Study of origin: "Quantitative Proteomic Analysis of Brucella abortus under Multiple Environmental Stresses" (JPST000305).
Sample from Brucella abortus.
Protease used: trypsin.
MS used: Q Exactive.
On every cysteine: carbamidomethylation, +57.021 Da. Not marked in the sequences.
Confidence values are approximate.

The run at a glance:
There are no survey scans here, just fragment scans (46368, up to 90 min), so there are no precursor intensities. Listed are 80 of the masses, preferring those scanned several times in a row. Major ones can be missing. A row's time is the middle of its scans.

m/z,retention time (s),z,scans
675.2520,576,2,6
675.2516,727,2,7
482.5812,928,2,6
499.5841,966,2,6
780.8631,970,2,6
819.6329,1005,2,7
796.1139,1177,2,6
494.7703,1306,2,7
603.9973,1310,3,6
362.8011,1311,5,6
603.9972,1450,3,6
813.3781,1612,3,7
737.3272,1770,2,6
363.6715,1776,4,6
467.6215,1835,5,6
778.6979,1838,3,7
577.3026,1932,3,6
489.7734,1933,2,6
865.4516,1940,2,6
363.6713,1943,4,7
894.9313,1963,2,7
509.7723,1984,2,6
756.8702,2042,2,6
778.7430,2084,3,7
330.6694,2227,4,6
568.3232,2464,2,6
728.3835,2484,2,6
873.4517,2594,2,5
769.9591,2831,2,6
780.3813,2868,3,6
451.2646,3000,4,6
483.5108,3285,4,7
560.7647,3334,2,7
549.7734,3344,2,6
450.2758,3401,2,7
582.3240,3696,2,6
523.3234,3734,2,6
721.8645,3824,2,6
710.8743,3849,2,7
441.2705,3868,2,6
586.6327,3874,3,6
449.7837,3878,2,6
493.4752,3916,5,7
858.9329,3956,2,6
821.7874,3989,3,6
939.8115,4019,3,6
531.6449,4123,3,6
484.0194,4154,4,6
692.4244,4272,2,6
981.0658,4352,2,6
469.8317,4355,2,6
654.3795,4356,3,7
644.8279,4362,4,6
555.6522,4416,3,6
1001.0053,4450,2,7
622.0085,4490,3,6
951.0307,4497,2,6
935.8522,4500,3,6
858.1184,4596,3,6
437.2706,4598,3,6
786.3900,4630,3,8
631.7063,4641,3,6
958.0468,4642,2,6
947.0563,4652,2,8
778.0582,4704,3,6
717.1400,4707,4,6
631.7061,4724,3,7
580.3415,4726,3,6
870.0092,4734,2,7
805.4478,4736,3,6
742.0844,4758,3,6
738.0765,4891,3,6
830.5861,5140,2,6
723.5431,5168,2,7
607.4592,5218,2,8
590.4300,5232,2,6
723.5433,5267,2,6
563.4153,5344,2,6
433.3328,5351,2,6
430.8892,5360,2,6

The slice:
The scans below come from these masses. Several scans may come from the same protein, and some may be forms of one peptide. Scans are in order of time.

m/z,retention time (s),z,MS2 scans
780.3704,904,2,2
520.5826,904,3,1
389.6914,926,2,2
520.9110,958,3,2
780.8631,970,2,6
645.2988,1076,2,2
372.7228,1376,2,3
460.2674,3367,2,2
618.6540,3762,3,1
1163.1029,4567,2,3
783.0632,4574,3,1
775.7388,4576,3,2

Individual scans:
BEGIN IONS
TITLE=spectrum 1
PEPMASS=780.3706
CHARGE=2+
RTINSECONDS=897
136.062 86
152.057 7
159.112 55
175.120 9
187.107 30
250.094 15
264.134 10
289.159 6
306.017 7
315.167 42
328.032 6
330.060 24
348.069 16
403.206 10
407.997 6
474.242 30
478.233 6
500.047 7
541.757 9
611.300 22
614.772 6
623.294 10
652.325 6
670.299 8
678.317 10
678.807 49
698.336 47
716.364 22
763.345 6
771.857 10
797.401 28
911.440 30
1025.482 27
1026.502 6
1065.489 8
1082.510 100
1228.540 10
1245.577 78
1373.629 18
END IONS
Peak annotations:
- 175.12: y1
- 289.16: y2
- 403.21: y3
- 474.24: y4
- 611.30: y5
- 698.34: y6
- 797.40: y7
- 911.44: y8
- 1025.48: y9
- 1082.51: y10
- 541.76: y10++
- 1245.58: y11
- 623.29: y11++
- 1373.63: y12
- 187.11: b2
- 315.17: b3
- 478.23: b4
- 763.35: b7
- 1065.49: y10-NH3
- 1228.54: y11-NH3
- 614.77: y11-NH3++
- 678.32: y12-H2O++
- 678.81: y12-NH3++
- 159.11: a2
- 771.86: prec-NH3++
Peptide call: SVQYGNNVSHANNR
Match confidence: 0.99
From: Large ribosomal subunit protein bL28 (rpmB, Q57AP2)

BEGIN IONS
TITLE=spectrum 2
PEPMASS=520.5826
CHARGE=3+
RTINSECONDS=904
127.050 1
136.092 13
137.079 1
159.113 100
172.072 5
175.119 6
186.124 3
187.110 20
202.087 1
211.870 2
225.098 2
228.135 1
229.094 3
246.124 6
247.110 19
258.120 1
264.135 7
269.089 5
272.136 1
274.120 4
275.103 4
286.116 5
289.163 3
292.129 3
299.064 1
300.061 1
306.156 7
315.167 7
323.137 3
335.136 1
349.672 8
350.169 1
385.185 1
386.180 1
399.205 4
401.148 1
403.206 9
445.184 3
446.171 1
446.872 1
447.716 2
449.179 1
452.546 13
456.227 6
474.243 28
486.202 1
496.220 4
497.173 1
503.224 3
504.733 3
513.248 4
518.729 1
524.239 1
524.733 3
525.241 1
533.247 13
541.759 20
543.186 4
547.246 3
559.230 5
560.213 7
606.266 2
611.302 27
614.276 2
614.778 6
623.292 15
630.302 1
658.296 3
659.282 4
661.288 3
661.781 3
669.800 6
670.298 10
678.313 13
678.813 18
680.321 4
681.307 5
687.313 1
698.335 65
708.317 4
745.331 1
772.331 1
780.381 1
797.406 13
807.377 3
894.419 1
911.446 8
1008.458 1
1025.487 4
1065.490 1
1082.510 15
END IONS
Same neutral mass as scan 1, at another charge and at about the same time. Recurring here: that scan's y5, y6, y7, y8, y9, y10, y10++ and y11++.
Peak annotations:
- 175.12: y1
- 289.16: y2
- 403.21: y3
- 474.24: y4
- 611.30: y5
- 306.16: y5++
- 698.34: y6
- 349.67: y6++
- 797.41: y7
- 399.21: y7++
- 911.45: y8
- 456.23: y8++
- 1025.49: y9
- 513.25: y9++
- 1082.51: y10
- 541.76: y10++
- 623.29: y11++
- 187.11: b2
- 315.17: b3
- 272.14: y2-NH3
- 386.18: y3-NH3
- 680.32: y6-H2O
- 681.31: y6-NH3
- 780.38: y7-NH3
- 894.42: y8-NH3
- 447.72: y8-NH3++
- 1008.46: y9-NH3
- 504.73: y9-NH3++
- 1065.49: y10-NH3
- 533.25: y10-NH3++
- 614.78: y11-NH3++
- 678.31: y12-H2O++
- 678.81: y12-NH3++
- 745.33: b7-H2O
- 159.11: a2
- 172.07: internal GN
- 225.10: internal SH
- 228.14: internal VQ
- 229.09: internal NN
- 264.14: internal QY-CO
- 286.12: internal GNN
- 292.13: internal QY
- 335.14: internal YGN
- 385.19: internal GNNV
- 449.18: internal YGNN
Peptide call: SVQYGNNVSHANNR
Match confidence: 0.99
From: Large ribosomal subunit protein bL28 (rpmB, Q57AP2)

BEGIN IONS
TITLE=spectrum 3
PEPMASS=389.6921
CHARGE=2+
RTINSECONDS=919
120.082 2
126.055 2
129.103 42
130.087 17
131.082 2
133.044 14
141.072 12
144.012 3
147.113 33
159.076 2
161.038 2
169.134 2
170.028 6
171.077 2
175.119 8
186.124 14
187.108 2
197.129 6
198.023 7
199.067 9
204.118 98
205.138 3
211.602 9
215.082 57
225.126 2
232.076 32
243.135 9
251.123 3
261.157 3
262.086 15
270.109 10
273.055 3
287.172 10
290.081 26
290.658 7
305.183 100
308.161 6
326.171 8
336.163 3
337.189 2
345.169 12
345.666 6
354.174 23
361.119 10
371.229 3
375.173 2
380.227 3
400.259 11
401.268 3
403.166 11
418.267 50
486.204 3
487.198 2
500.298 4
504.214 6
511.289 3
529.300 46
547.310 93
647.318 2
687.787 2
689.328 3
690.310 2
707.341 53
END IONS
Peak annotations:
- 147.11: y1
- 305.18: y3
- 418.27: y4
- 547.31: y5
- 707.34: y6
- 354.17: y6++
- 232.08: b2
- 361.12: b3
- 129.10: y1-H2O
- 130.09: y1-NH3
- 186.12: y2-H2O
- 187.11: y2-NH3
- 287.17: y3-H2O
- 400.26: y4-H2O
- 529.30: y5-H2O
- 689.33: y6-H2O
- 690.31: y6-NH3
- 345.17: y6-H2O++
- 131.08: internal TG-CO
- 159.08: internal TG
- 225.13: internal EL-H2O
- 243.14: internal EL
- 262.09: internal CE-CO
- 290.08: internal CE
- 403.17: internal CEL
- 504.21: internal CELT
- 133.04: Imm-C(cam)
Peptide call: ACELTGK
Match confidence: 0.99
From: Large ribosomal subunit protein bL28 (rpmB, Q57AP2)

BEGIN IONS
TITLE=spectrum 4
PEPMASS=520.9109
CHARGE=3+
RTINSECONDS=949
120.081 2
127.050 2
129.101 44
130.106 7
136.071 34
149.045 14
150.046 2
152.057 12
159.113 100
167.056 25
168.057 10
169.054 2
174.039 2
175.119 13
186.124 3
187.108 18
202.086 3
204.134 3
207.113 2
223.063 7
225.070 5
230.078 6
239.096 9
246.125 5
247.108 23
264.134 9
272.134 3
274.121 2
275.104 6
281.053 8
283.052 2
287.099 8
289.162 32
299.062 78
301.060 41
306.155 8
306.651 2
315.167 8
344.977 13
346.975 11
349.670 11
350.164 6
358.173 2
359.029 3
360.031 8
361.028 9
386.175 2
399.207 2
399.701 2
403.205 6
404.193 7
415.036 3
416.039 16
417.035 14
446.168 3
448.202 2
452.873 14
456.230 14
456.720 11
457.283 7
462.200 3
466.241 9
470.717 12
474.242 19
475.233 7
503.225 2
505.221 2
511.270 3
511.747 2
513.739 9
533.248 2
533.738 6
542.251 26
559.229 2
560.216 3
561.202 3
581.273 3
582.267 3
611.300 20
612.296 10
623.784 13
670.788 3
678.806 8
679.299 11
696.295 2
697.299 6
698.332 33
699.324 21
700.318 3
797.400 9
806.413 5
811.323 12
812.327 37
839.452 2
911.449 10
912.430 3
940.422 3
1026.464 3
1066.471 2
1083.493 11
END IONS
Against scan 1, this peptide measures about 0.98 Da heavier. Recurring here: scan 1's b3, y1, y2, y3, y4, y5, y6 and y7. Moved by the same mass, divided by the ion's charge: that scan's y8 to 912.43, y9 to 1026.46, y10 to 1083.49, y10++ to 542.25, y11++ to 623.78.
Peak annotations:
- 175.12: y1
- 289.16: y2
- 403.21: y3
- 474.24: y4
- 611.30: y5
- 306.16: y5++
- 698.33: y6
- 349.67: y6++
- 797.40: y7
- 399.21: y7++
- 912.43: y8
- 456.72: y8++
- 1026.46: y9
- 513.74: y9++
- 1083.49: y10
- 542.25: y10++
- 623.78: y11++
- 187.11: b2
- 315.17: b3
- 272.13: y2-NH3
- 386.18: y3-NH3
- 456.23: y4-H2O
- 448.20: y8-NH3++
- 505.22: y9-NH3++
- 1066.47: y10-NH3
- 533.25: y10-H2O++
- 533.74: y10-NH3++
- 678.81: y12-H2O++
- 679.30: y12-NH3++
- 159.11: a2
- 287.10: internal GNN(deam)
Peptide call: SVQYGNN(deam)VSHANNR
Match confidence: 0.75
Next best: SVQYGN(deam)NVSHANNR (0.20)
The fragments leave the site open.
From: Large ribosomal subunit protein bL28 (rpmB, Q57AP2)

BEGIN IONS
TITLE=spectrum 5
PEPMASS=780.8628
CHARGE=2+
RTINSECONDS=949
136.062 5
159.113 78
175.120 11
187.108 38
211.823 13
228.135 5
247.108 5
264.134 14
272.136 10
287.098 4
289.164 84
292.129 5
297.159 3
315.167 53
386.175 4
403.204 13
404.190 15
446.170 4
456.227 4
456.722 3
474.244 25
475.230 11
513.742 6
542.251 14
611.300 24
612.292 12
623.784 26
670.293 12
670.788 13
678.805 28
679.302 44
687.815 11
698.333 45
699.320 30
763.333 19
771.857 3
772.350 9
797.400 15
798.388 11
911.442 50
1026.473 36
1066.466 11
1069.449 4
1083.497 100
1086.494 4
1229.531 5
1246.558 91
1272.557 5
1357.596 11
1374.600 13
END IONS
Compared with scan 1, this peptide measures about 0.98 Da heavier. The peaks in common include scan 1's y1, y2, y3, y4, y5, y6, y7 and y8. Shifted by that mass, divided by the ion's charge: scan 1's y9 to 1026.47, y10 to 1083.50, y10++ to 542.25, y11 to 1246.56, y11++ to 623.78.
Peak annotations:
- 175.12: y1
- 289.16: y2
- 403.20: y3
- 474.24: y4
- 611.30: y5
- 698.33: y6
- 797.40: y7
- 911.44: y8
- 456.23: y8++
- 1026.47: y9
- 513.74: y9++
- 1083.50: y10
- 542.25: y10++
- 1246.56: y11
- 623.78: y11++
- 1374.60: y12
- 687.82: y12++
- 187.11: b2
- 315.17: b3
- 1272.56: b12
- 272.14: y2-NH3
- 386.18: y3-NH3
- 1066.47: y10-NH3
- 1229.53: y11-NH3
- 1357.60: y12-NH3
- 678.81: y12-H2O++
- 679.30: y12-NH3++
- 297.16: b3-H2O
- 159.11: a2
- 771.86: prec-H2O++
- 772.35: prec-NH3++
- 228.14: internal VQ
- 264.13: internal QY-CO
- 287.10: internal GN(deam)N
- 292.13: internal QY
Peptide call: SVQYGN(deam)NVSHANNR
Match confidence: 0.70
Next best: SVQYGNNVSHAN(deam)NR (0.25)
The fragments leave the site open.
From: Large ribosomal subunit protein bL28 (rpmB, Q57AP2)

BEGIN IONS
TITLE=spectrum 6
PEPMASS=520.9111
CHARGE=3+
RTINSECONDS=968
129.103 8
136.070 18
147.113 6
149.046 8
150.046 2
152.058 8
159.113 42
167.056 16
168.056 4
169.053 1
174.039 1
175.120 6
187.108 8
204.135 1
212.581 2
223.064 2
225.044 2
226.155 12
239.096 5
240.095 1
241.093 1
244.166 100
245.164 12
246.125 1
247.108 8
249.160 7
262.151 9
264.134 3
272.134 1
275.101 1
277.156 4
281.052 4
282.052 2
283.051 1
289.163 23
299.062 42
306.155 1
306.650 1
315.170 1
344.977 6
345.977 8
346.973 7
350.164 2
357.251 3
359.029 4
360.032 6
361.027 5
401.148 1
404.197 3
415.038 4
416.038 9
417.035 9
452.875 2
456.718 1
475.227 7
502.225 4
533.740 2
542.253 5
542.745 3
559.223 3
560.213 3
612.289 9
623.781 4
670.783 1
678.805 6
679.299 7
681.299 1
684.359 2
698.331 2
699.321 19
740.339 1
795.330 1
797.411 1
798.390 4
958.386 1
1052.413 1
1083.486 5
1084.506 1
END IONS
Compared with scan 1, this peptide measures about 0.98 Da heavier. The peaks in common include that scan's b2, b3, y1 and y2. Moved by the same mass: scan 1's y3 to 404.20, y4 to 475.23, y5 to 612.29, y6 to 699.32, y7 to 798.39.
Peak annotations:
- 175.12: y1
- 289.16: y2
- 404.20: y3
- 475.23: y4
- 612.29: y5
- 306.65: y5++
- 699.32: y6
- 350.16: y6++
- 798.39: y7
- 456.72: y8++
- 1083.49: y10
- 542.25: y10++
- 623.78: y11++
- 187.11: b2
- 315.17: b3
- 272.13: y2-NH3
- 681.30: y6-H2O
- 533.74: y10-NH3++
- 678.81: y12-H2O++
- 679.30: y12-NH3++
- 159.11: a2
Peptide call: SVQYGNNVSHAN(deam)NR
Match confidence: 0.98
From: Large ribosomal subunit protein bL28 (rpmB, Q57AP2)

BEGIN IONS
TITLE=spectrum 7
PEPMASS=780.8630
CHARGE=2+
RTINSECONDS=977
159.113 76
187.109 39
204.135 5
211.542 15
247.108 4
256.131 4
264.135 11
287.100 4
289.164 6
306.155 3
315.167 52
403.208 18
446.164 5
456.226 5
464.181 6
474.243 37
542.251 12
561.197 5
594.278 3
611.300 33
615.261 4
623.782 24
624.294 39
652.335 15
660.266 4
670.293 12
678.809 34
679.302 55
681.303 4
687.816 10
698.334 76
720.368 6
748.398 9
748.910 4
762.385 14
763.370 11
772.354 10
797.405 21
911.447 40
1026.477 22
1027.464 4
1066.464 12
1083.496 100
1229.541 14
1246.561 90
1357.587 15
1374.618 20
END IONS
Same neutral mass as scan 6, in a different charge state and at about the same time. A modification may sit on another residue here, which would move the fragments between the two sites. The peaks in common include scan 6's b2, b3, y2, y10, y10++ and y11++.
Peak annotations:
- 289.16: y2
- 403.21: y3
- 474.24: y4
- 611.30: y5
- 698.33: y6
- 797.41: y7
- 911.45: y8
- 456.23: y8++
- 1026.48: y9
- 1083.50: y10
- 542.25: y10++
- 1246.56: y11
- 623.78: y11++
- 1374.62: y12
- 687.82: y12++
- 187.11: b2
- 315.17: b3
- 594.28: y5-NH3
- 681.30: y6-NH3
- 1066.46: y10-NH3
- 1229.54: y11-NH3
- 1357.59: y12-NH3
- 678.81: y12-H2O++
- 679.30: y12-NH3++
- 159.11: a2
- 772.35: prec-NH3++
- 287.10: internal GN(deam)N
- 464.18: internal QYGN(deam)
Peptide call: SVQYGN(deam)NVSHANNR
Match confidence: 0.99
From: Large ribosomal subunit protein bL28 (rpmB, Q57AP2)

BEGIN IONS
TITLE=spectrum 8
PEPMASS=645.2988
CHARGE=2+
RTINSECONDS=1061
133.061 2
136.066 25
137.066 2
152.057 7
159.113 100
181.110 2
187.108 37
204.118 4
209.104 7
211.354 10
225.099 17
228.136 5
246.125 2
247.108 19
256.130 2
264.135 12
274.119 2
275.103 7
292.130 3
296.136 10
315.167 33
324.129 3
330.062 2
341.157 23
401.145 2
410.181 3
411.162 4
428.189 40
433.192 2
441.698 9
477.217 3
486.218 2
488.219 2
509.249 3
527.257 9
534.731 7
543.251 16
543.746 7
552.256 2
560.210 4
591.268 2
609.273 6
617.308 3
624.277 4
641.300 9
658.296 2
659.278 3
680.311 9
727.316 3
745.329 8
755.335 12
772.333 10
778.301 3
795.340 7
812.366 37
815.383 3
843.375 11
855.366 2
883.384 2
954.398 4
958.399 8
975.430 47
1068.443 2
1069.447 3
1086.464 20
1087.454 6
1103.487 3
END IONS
Compared with scan 2, this peptide measures about 270.14 Da lighter. Recurring here: scan 2's b2 and b3. Moved by the same mass: scan 2's y3 to 133.06 (y1 here), y5 to 341.16 (y3 here), y6 to 428.19 (y4 here), y7 to 527.26 (y5 here), y8 to 641.30 (y6 here).
Peak annotations:
- 133.06: y1
- 341.16: y3
- 428.19: y4
- 527.26: y5
- 641.30: y6
- 755.34: y7
- 812.37: y8
- 975.43: y9
- 488.22: y9++
- 1103.49: y10
- 187.11: b2
- 315.17: b3
- 543.75: b10++
- 324.13: y3-NH3
- 410.18: y4-H2O
- 411.16: y4-NH3
- 509.25: y5-H2O
- 624.28: y6-NH3
- 795.34: y8-NH3
- 958.40: y9-NH3
- 1086.46: y10-NH3
- 745.33: b7-H2O
- 159.11: a2
- 181.11: internal HA-CO
- 209.10: internal HA
- 225.10: internal SH
- 228.14: internal VQ
- 264.14: internal QY-CO
- 292.13: internal QY
- 296.14: internal SHA
Peptide call: SVQYGNNVSHAN
Match confidence: 0.99
From: Large ribosomal subunit protein bL28 (rpmB, Q57AP2)

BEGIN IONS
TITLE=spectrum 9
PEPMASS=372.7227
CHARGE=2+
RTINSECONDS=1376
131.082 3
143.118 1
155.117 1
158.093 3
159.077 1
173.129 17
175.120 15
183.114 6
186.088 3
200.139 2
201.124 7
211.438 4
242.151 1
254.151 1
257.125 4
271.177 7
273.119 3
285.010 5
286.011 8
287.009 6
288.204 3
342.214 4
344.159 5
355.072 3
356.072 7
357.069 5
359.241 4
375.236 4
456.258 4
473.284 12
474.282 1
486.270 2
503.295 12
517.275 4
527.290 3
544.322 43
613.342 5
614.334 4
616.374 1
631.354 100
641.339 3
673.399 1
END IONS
Peak annotations:
- 175.12: y1
- 288.20: y2
- 359.24: y3
- 473.28: y4
- 544.32: y5
- 631.35: y6
- 201.12: b2
- 158.09: y1-NH3
- 271.18: y2-NH3
- 342.21: y3-NH3
- 456.26: y4-NH3
- 527.29: y5-NH3
- 613.34: y6-H2O
- 183.11: b2-H2O
- 254.15: b3-H2O
- 173.13: a2
- 131.08: internal SA-CO
- 159.08: internal SA
- 186.09: internal AN
- 257.13: internal ANA
- 273.12: internal SAN
- 344.16: internal SANA
Peptide call: ISANALR
Match confidence: 0.99
From: Large ribosomal subunit protein bL28 (rpmB, Q57AP2)
Probable second peptide in the scan: AGIQSIR [z=2] - b3 242.15, y3 375.24, y4 503.30, y6 673.40

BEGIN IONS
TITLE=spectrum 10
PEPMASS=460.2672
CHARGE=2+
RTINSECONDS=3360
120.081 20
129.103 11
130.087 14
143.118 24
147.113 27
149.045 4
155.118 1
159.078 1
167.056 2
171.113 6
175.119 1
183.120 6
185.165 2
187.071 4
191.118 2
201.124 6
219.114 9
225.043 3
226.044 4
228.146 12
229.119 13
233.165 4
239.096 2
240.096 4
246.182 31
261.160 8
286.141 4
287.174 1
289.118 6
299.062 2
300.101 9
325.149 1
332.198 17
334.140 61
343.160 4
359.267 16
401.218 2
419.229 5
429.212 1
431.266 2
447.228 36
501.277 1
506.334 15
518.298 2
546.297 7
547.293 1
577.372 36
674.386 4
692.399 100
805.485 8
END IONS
Peak annotations:
- 147.11: y1
- 246.18: y2
- 359.27: y3
- 506.33: y4
- 577.37: y5
- 692.40: y6
- 805.49: y7
- 343.16: b4
- 129.10: y1-H2O
- 130.09: y1-NH3
- 674.39: y6-H2O
- 325.15: b4-H2O
- 143.12: internal GL-CO
- 159.08: internal DA-CO
- 171.11: internal GL
- 187.07: internal DA
- 191.12: internal AF-CO
- 201.12: internal LD-CO
- 219.11: internal AF
- 229.12: internal LD
- 233.17: internal FL-CO
- 261.16: internal FL
- 286.14: internal GLD
- 332.20: internal AFL
- 334.14: internal DAF
- 431.27: internal AFLV
- 447.23: internal LDAF
- 120.08: Imm-F
Peptide call: GGLDAFLVK
Match confidence: 0.99
From: Large ribosomal subunit protein bL28 (rpmB, Q57AP2)

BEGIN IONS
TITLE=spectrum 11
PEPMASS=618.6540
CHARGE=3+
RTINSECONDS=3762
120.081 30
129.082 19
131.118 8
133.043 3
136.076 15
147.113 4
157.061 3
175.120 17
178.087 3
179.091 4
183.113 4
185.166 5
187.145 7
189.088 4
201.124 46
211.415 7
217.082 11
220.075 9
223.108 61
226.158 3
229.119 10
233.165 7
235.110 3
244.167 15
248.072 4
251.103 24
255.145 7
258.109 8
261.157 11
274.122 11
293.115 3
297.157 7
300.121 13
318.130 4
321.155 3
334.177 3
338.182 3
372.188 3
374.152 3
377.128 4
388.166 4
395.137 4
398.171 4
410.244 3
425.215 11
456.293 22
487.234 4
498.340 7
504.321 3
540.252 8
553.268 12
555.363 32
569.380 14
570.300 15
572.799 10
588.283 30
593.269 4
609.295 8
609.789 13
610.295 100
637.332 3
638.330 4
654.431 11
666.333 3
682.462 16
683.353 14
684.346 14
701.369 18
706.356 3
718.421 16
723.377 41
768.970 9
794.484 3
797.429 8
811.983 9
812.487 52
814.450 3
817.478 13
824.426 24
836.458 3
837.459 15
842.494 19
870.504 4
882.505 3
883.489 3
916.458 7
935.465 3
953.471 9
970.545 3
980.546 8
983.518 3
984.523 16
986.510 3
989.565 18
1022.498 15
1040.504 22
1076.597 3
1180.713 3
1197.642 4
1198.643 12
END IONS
Peak annotations:
- 175.12: y1
- 338.18: y2
- 425.22: y3
- 553.27: y4
- 610.30: y5
- 723.38: y6
- 824.43: y7
- 953.47: y8
- 1040.50: y9
- 274.12: b2
- 388.17: b3
- 487.23: b4
- 588.28: b5
- 701.37: b6
- 814.45: b7
- 321.16: y2-NH3
- 593.27: y5-NH3
- 706.36: y6-NH3
- 935.47: y8-H2O
- 1022.50: y9-H2O
- 683.35: b6-H2O
- 684.35: b6-NH3
- 797.43: b7-NH3
- 300.12: internal SET-H2O
- 318.13: internal SET
- 374.15: internal CNV
- 133.04: Imm-C(cam)
- 136.08: Imm-Y
Peptide call: LCNVTLISETLGQSYR
Match confidence: 0.99
From: Large ribosomal subunit protein bL28 (rpmB, Q57AP2)

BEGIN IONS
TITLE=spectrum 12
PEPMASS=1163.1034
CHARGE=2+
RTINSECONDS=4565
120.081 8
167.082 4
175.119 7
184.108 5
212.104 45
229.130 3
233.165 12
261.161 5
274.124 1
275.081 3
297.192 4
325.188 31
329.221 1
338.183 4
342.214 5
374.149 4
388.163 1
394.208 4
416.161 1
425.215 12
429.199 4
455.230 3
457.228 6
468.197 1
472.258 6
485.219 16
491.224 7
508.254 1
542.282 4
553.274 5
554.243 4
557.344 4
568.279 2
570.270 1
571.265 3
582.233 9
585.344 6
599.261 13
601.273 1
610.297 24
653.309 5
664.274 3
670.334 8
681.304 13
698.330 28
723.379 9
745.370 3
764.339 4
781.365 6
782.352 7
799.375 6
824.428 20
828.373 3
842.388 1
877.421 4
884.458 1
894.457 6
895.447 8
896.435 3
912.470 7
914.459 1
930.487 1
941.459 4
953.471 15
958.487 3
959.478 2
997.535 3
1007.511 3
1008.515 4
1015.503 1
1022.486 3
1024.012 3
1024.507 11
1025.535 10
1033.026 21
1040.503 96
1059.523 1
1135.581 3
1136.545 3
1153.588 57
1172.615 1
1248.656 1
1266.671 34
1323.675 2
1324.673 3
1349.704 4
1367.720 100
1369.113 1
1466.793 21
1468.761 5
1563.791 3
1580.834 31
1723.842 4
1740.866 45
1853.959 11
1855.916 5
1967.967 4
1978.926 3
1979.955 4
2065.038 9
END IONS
Against scan 11, the neutral mass is about 471.25 Da heavier. Recurring here: that scan's y2, y3, y4, y5, y6, y7, y8 and y9. Moved by the same mass: scan 11's b2 to 745.37 (b6 here), b4 to 958.49 (b8 here), b5 to 1059.52 (b9 here), b6 to 1172.62 (b10 here).
Peak annotations:
- 175.12: y1
- 338.18: y2
- 425.22: y3
- 553.27: y4
- 610.30: y5
- 723.38: y6
- 824.43: y7
- 953.47: y8
- 1040.50: y9
- 1153.59: y10
- 1266.67: y11
- 1367.72: y12
- 1466.79: y13
- 1580.83: y14
- 1740.87: y15
- 1853.96: y16
- 2065.04: y18
- 1033.03: y18++
- 261.16: b2
- 472.26: b4
- 585.34: b5
- 745.37: b6
- 958.49: b8
- 1059.52: b9
- 1172.62: b10
- 1022.49: y9-H2O
- 1135.58: y10-H2O
- 1248.66: y11-H2O
- 1349.70: y12-H2O
- 1563.79: y14-NH3
- 1723.84: y15-NH3
- 1024.01: y18-H2O++
- 1024.51: y18-NH3++
- 455.23: b4-NH3
- 842.39: b7-NH3
- 941.46: b8-NH3
- 233.17: a2
- 557.34: a5
- 930.49: a8
- 184.11: internal PN-CO
- 212.10: internal PN
- 274.12: internal LC
- 275.08: internal CN
- 325.19: internal LPN
- 374.15: internal CNV
- 388.16: internal NLC
- 485.22: internal PNLC
- 599.26: internal PNLCN
- 698.33: internal PNLCNV
- 120.08: Imm-F
Peptide call: FLPNLCNVTLISETLGQSYR
Match confidence: 0.99
From: Large ribosomal subunit protein bL28 (rpmB, Q57AP2)

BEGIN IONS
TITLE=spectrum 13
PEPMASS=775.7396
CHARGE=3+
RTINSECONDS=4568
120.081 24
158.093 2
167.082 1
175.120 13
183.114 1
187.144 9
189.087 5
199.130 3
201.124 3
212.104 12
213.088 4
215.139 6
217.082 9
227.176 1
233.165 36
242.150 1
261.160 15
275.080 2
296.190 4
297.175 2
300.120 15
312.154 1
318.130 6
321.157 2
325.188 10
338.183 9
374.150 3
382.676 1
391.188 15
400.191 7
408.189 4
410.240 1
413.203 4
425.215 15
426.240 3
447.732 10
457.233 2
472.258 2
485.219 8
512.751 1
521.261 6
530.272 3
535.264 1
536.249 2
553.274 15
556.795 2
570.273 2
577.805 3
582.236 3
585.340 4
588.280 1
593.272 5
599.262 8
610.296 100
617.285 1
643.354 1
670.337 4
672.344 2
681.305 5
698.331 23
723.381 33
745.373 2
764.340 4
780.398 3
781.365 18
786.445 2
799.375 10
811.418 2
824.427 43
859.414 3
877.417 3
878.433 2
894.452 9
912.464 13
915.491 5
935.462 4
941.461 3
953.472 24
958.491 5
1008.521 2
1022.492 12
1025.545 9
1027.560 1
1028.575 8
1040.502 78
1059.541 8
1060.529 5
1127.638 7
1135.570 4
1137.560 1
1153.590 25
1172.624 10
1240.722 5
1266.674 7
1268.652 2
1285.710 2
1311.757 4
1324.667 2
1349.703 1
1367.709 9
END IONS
The same neutral mass as scan 12, at another charge and at about the same time. The peaks in common include scan 12's y5, y6, y7, y8, y9, y10, y11 and y12.
Peak annotations:
- 175.12: y1
- 338.18: y2
- 425.22: y3
- 553.27: y4
- 610.30: y5
- 723.38: y6
- 824.43: y7
- 953.47: y8
- 1040.50: y9
- 1153.59: y10
- 1266.67: y11
- 1367.71: y12
- 261.16: b2
- 472.26: b4
- 585.34: b5
- 745.37: b6
- 859.41: b7
- 958.49: b8
- 1059.54: b9
- 1172.62: b10
- 1285.71: b11
- 158.09: y1-NH3
- 321.16: y2-NH3
- 408.19: y3-NH3
- 535.26: y4-H2O
- 536.25: y4-NH3
- 593.27: y5-NH3
- 935.46: y8-H2O
- 1022.49: y9-H2O
- 1135.57: y10-H2O
- 1349.70: y12-H2O
- 941.46: b8-NH3
- 233.17: a2
- 183.11: internal VT-H2O
- 187.14: internal TL-CO
- 189.09: internal SE-CO
- 201.12: internal VT
- 212.10: internal PN
- 215.14: internal TL
- 217.08: internal SE
- 227.18: internal LI
- 275.08: internal CN
- 300.12: internal SET-H2O
- 318.13: internal SET
- 325.19: internal LPN
- 374.15: internal CNV
- 485.22: internal PNLC
- 599.26: internal PNLCN
- 698.33: internal PNLCNV
- 120.08: Imm-F
Peptide call: FLPNLCNVTLISETLGQSYR
Match confidence: 0.99
From: Large ribosomal subunit protein bL28 (rpmB, Q57AP2)

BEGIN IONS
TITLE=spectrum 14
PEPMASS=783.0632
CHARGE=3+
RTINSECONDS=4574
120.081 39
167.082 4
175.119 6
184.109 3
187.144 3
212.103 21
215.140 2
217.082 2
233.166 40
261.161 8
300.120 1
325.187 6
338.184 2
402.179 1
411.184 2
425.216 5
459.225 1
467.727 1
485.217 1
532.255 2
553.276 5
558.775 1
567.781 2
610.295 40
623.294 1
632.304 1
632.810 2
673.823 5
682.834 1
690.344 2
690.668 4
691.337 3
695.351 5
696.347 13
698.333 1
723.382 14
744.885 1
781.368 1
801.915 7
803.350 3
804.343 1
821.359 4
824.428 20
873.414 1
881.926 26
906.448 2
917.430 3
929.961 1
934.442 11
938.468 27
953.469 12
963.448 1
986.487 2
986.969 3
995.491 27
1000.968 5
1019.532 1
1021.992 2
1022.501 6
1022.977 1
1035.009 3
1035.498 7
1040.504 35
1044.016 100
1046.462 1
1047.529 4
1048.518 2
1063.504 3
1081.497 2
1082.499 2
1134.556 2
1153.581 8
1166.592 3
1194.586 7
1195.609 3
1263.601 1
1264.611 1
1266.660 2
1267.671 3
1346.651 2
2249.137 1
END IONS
Peak annotations: none made
Peptide call: unknown

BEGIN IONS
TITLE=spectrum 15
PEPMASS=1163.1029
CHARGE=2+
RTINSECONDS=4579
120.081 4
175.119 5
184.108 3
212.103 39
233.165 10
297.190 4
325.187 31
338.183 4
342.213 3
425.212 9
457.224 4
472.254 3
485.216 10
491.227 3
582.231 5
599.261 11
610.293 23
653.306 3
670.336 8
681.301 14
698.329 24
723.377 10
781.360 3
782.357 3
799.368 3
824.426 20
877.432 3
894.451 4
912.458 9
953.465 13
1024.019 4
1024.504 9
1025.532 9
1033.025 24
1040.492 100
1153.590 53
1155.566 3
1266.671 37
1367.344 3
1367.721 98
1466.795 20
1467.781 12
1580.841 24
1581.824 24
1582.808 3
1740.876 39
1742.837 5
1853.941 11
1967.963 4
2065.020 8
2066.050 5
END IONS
The same precursor as scan 12 and at about the same time. Recurring here: that scan's y11, y12, y13, y14, y15, y16, y18 and y18++.
Peak annotations:
- 175.12: y1
- 338.18: y2
- 425.21: y3
- 610.29: y5
- 723.38: y6
- 824.43: y7
- 953.47: y8
- 1040.49: y9
- 1153.59: y10
- 1266.67: y11
- 1367.72: y12
- 1466.80: y13
- 1580.84: y14
- 1740.88: y15
- 1853.94: y16
- 1967.96: y17
- 2065.02: y18
- 1033.03: y18++
- 472.25: b4
- 1024.02: y18-H2O++
- 1024.50: y18-NH3++
- 1155.57: b10-NH3
- 233.17: a2
- 184.11: internal PN-CO
- 212.10: internal PN
- 325.19: internal LPN
- 485.22: internal PNLC
- 599.26: internal PNLCN
- 698.33: internal PNLCNV
- 120.08: Imm-F
Peptide call: FLPNLCNVTLISETLGQSYR
Match confidence: 0.99
From: Large ribosomal subunit protein bL28 (rpmB, Q57AP2)

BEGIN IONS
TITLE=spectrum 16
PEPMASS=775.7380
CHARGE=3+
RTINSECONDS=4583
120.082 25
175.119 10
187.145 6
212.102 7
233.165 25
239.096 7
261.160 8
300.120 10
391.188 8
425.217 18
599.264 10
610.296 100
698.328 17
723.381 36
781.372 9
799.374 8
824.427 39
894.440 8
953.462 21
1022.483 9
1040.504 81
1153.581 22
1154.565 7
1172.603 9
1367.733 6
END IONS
Same neutral mass as scan 12, at another charge and at about the same time. The peaks in common include that scan's y3, y5, y6, y7, y8, y9, y10 and y12.
Peak annotations:
- 175.12: y1
- 425.22: y3
- 610.30: y5
- 723.38: y6
- 824.43: y7
- 953.46: y8
- 1040.50: y9
- 1153.58: y10
- 1367.73: y12
- 261.16: b2
- 1022.48: y9-H2O
- 233.17: a2
- 212.10: internal PN
- 599.26: internal PNLCN
- 698.33: internal PNLCNV
- 120.08: Imm-F
Peptide call: FLPNLCNVTLISETLGQSYR
Match confidence: 0.99
From: Large ribosomal subunit protein bL28 (rpmB, Q57AP2)

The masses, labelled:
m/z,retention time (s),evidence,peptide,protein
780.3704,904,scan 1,SVQYGNNVSHANNR,rpmB
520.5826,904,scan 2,SVQYGNNVSHANNR,rpmB
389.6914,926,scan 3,ACELTGK,rpmB
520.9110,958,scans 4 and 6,SVQYGNNVSHAN(deam)NR,rpmB
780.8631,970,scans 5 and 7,SVQYGN(deam)NVSHANNR,rpmB
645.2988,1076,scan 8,SVQYGNNVSHAN,rpmB
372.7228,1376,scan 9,ISANALR,rpmB
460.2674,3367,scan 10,GGLDAFLVK,rpmB
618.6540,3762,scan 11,LCNVTLISETLGQSYR,rpmB
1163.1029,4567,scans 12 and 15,FLPNLCNVTLISETLGQSYR,rpmB
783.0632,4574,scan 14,unknown,-
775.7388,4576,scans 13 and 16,FLPNLCNVTLISETLGQSYR,rpmB

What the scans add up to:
- Scans 1, 2, 3, 4, 5, 6, 7, 8, 9, 10, 11, 12, 13, 15 and 16: 7 peptides of Large ribosomal subunit protein bL28 (rpmB, Q57AP2). These scans cover residues 4-24, 29-48, 51-57 and 63-71 of its 97 residues.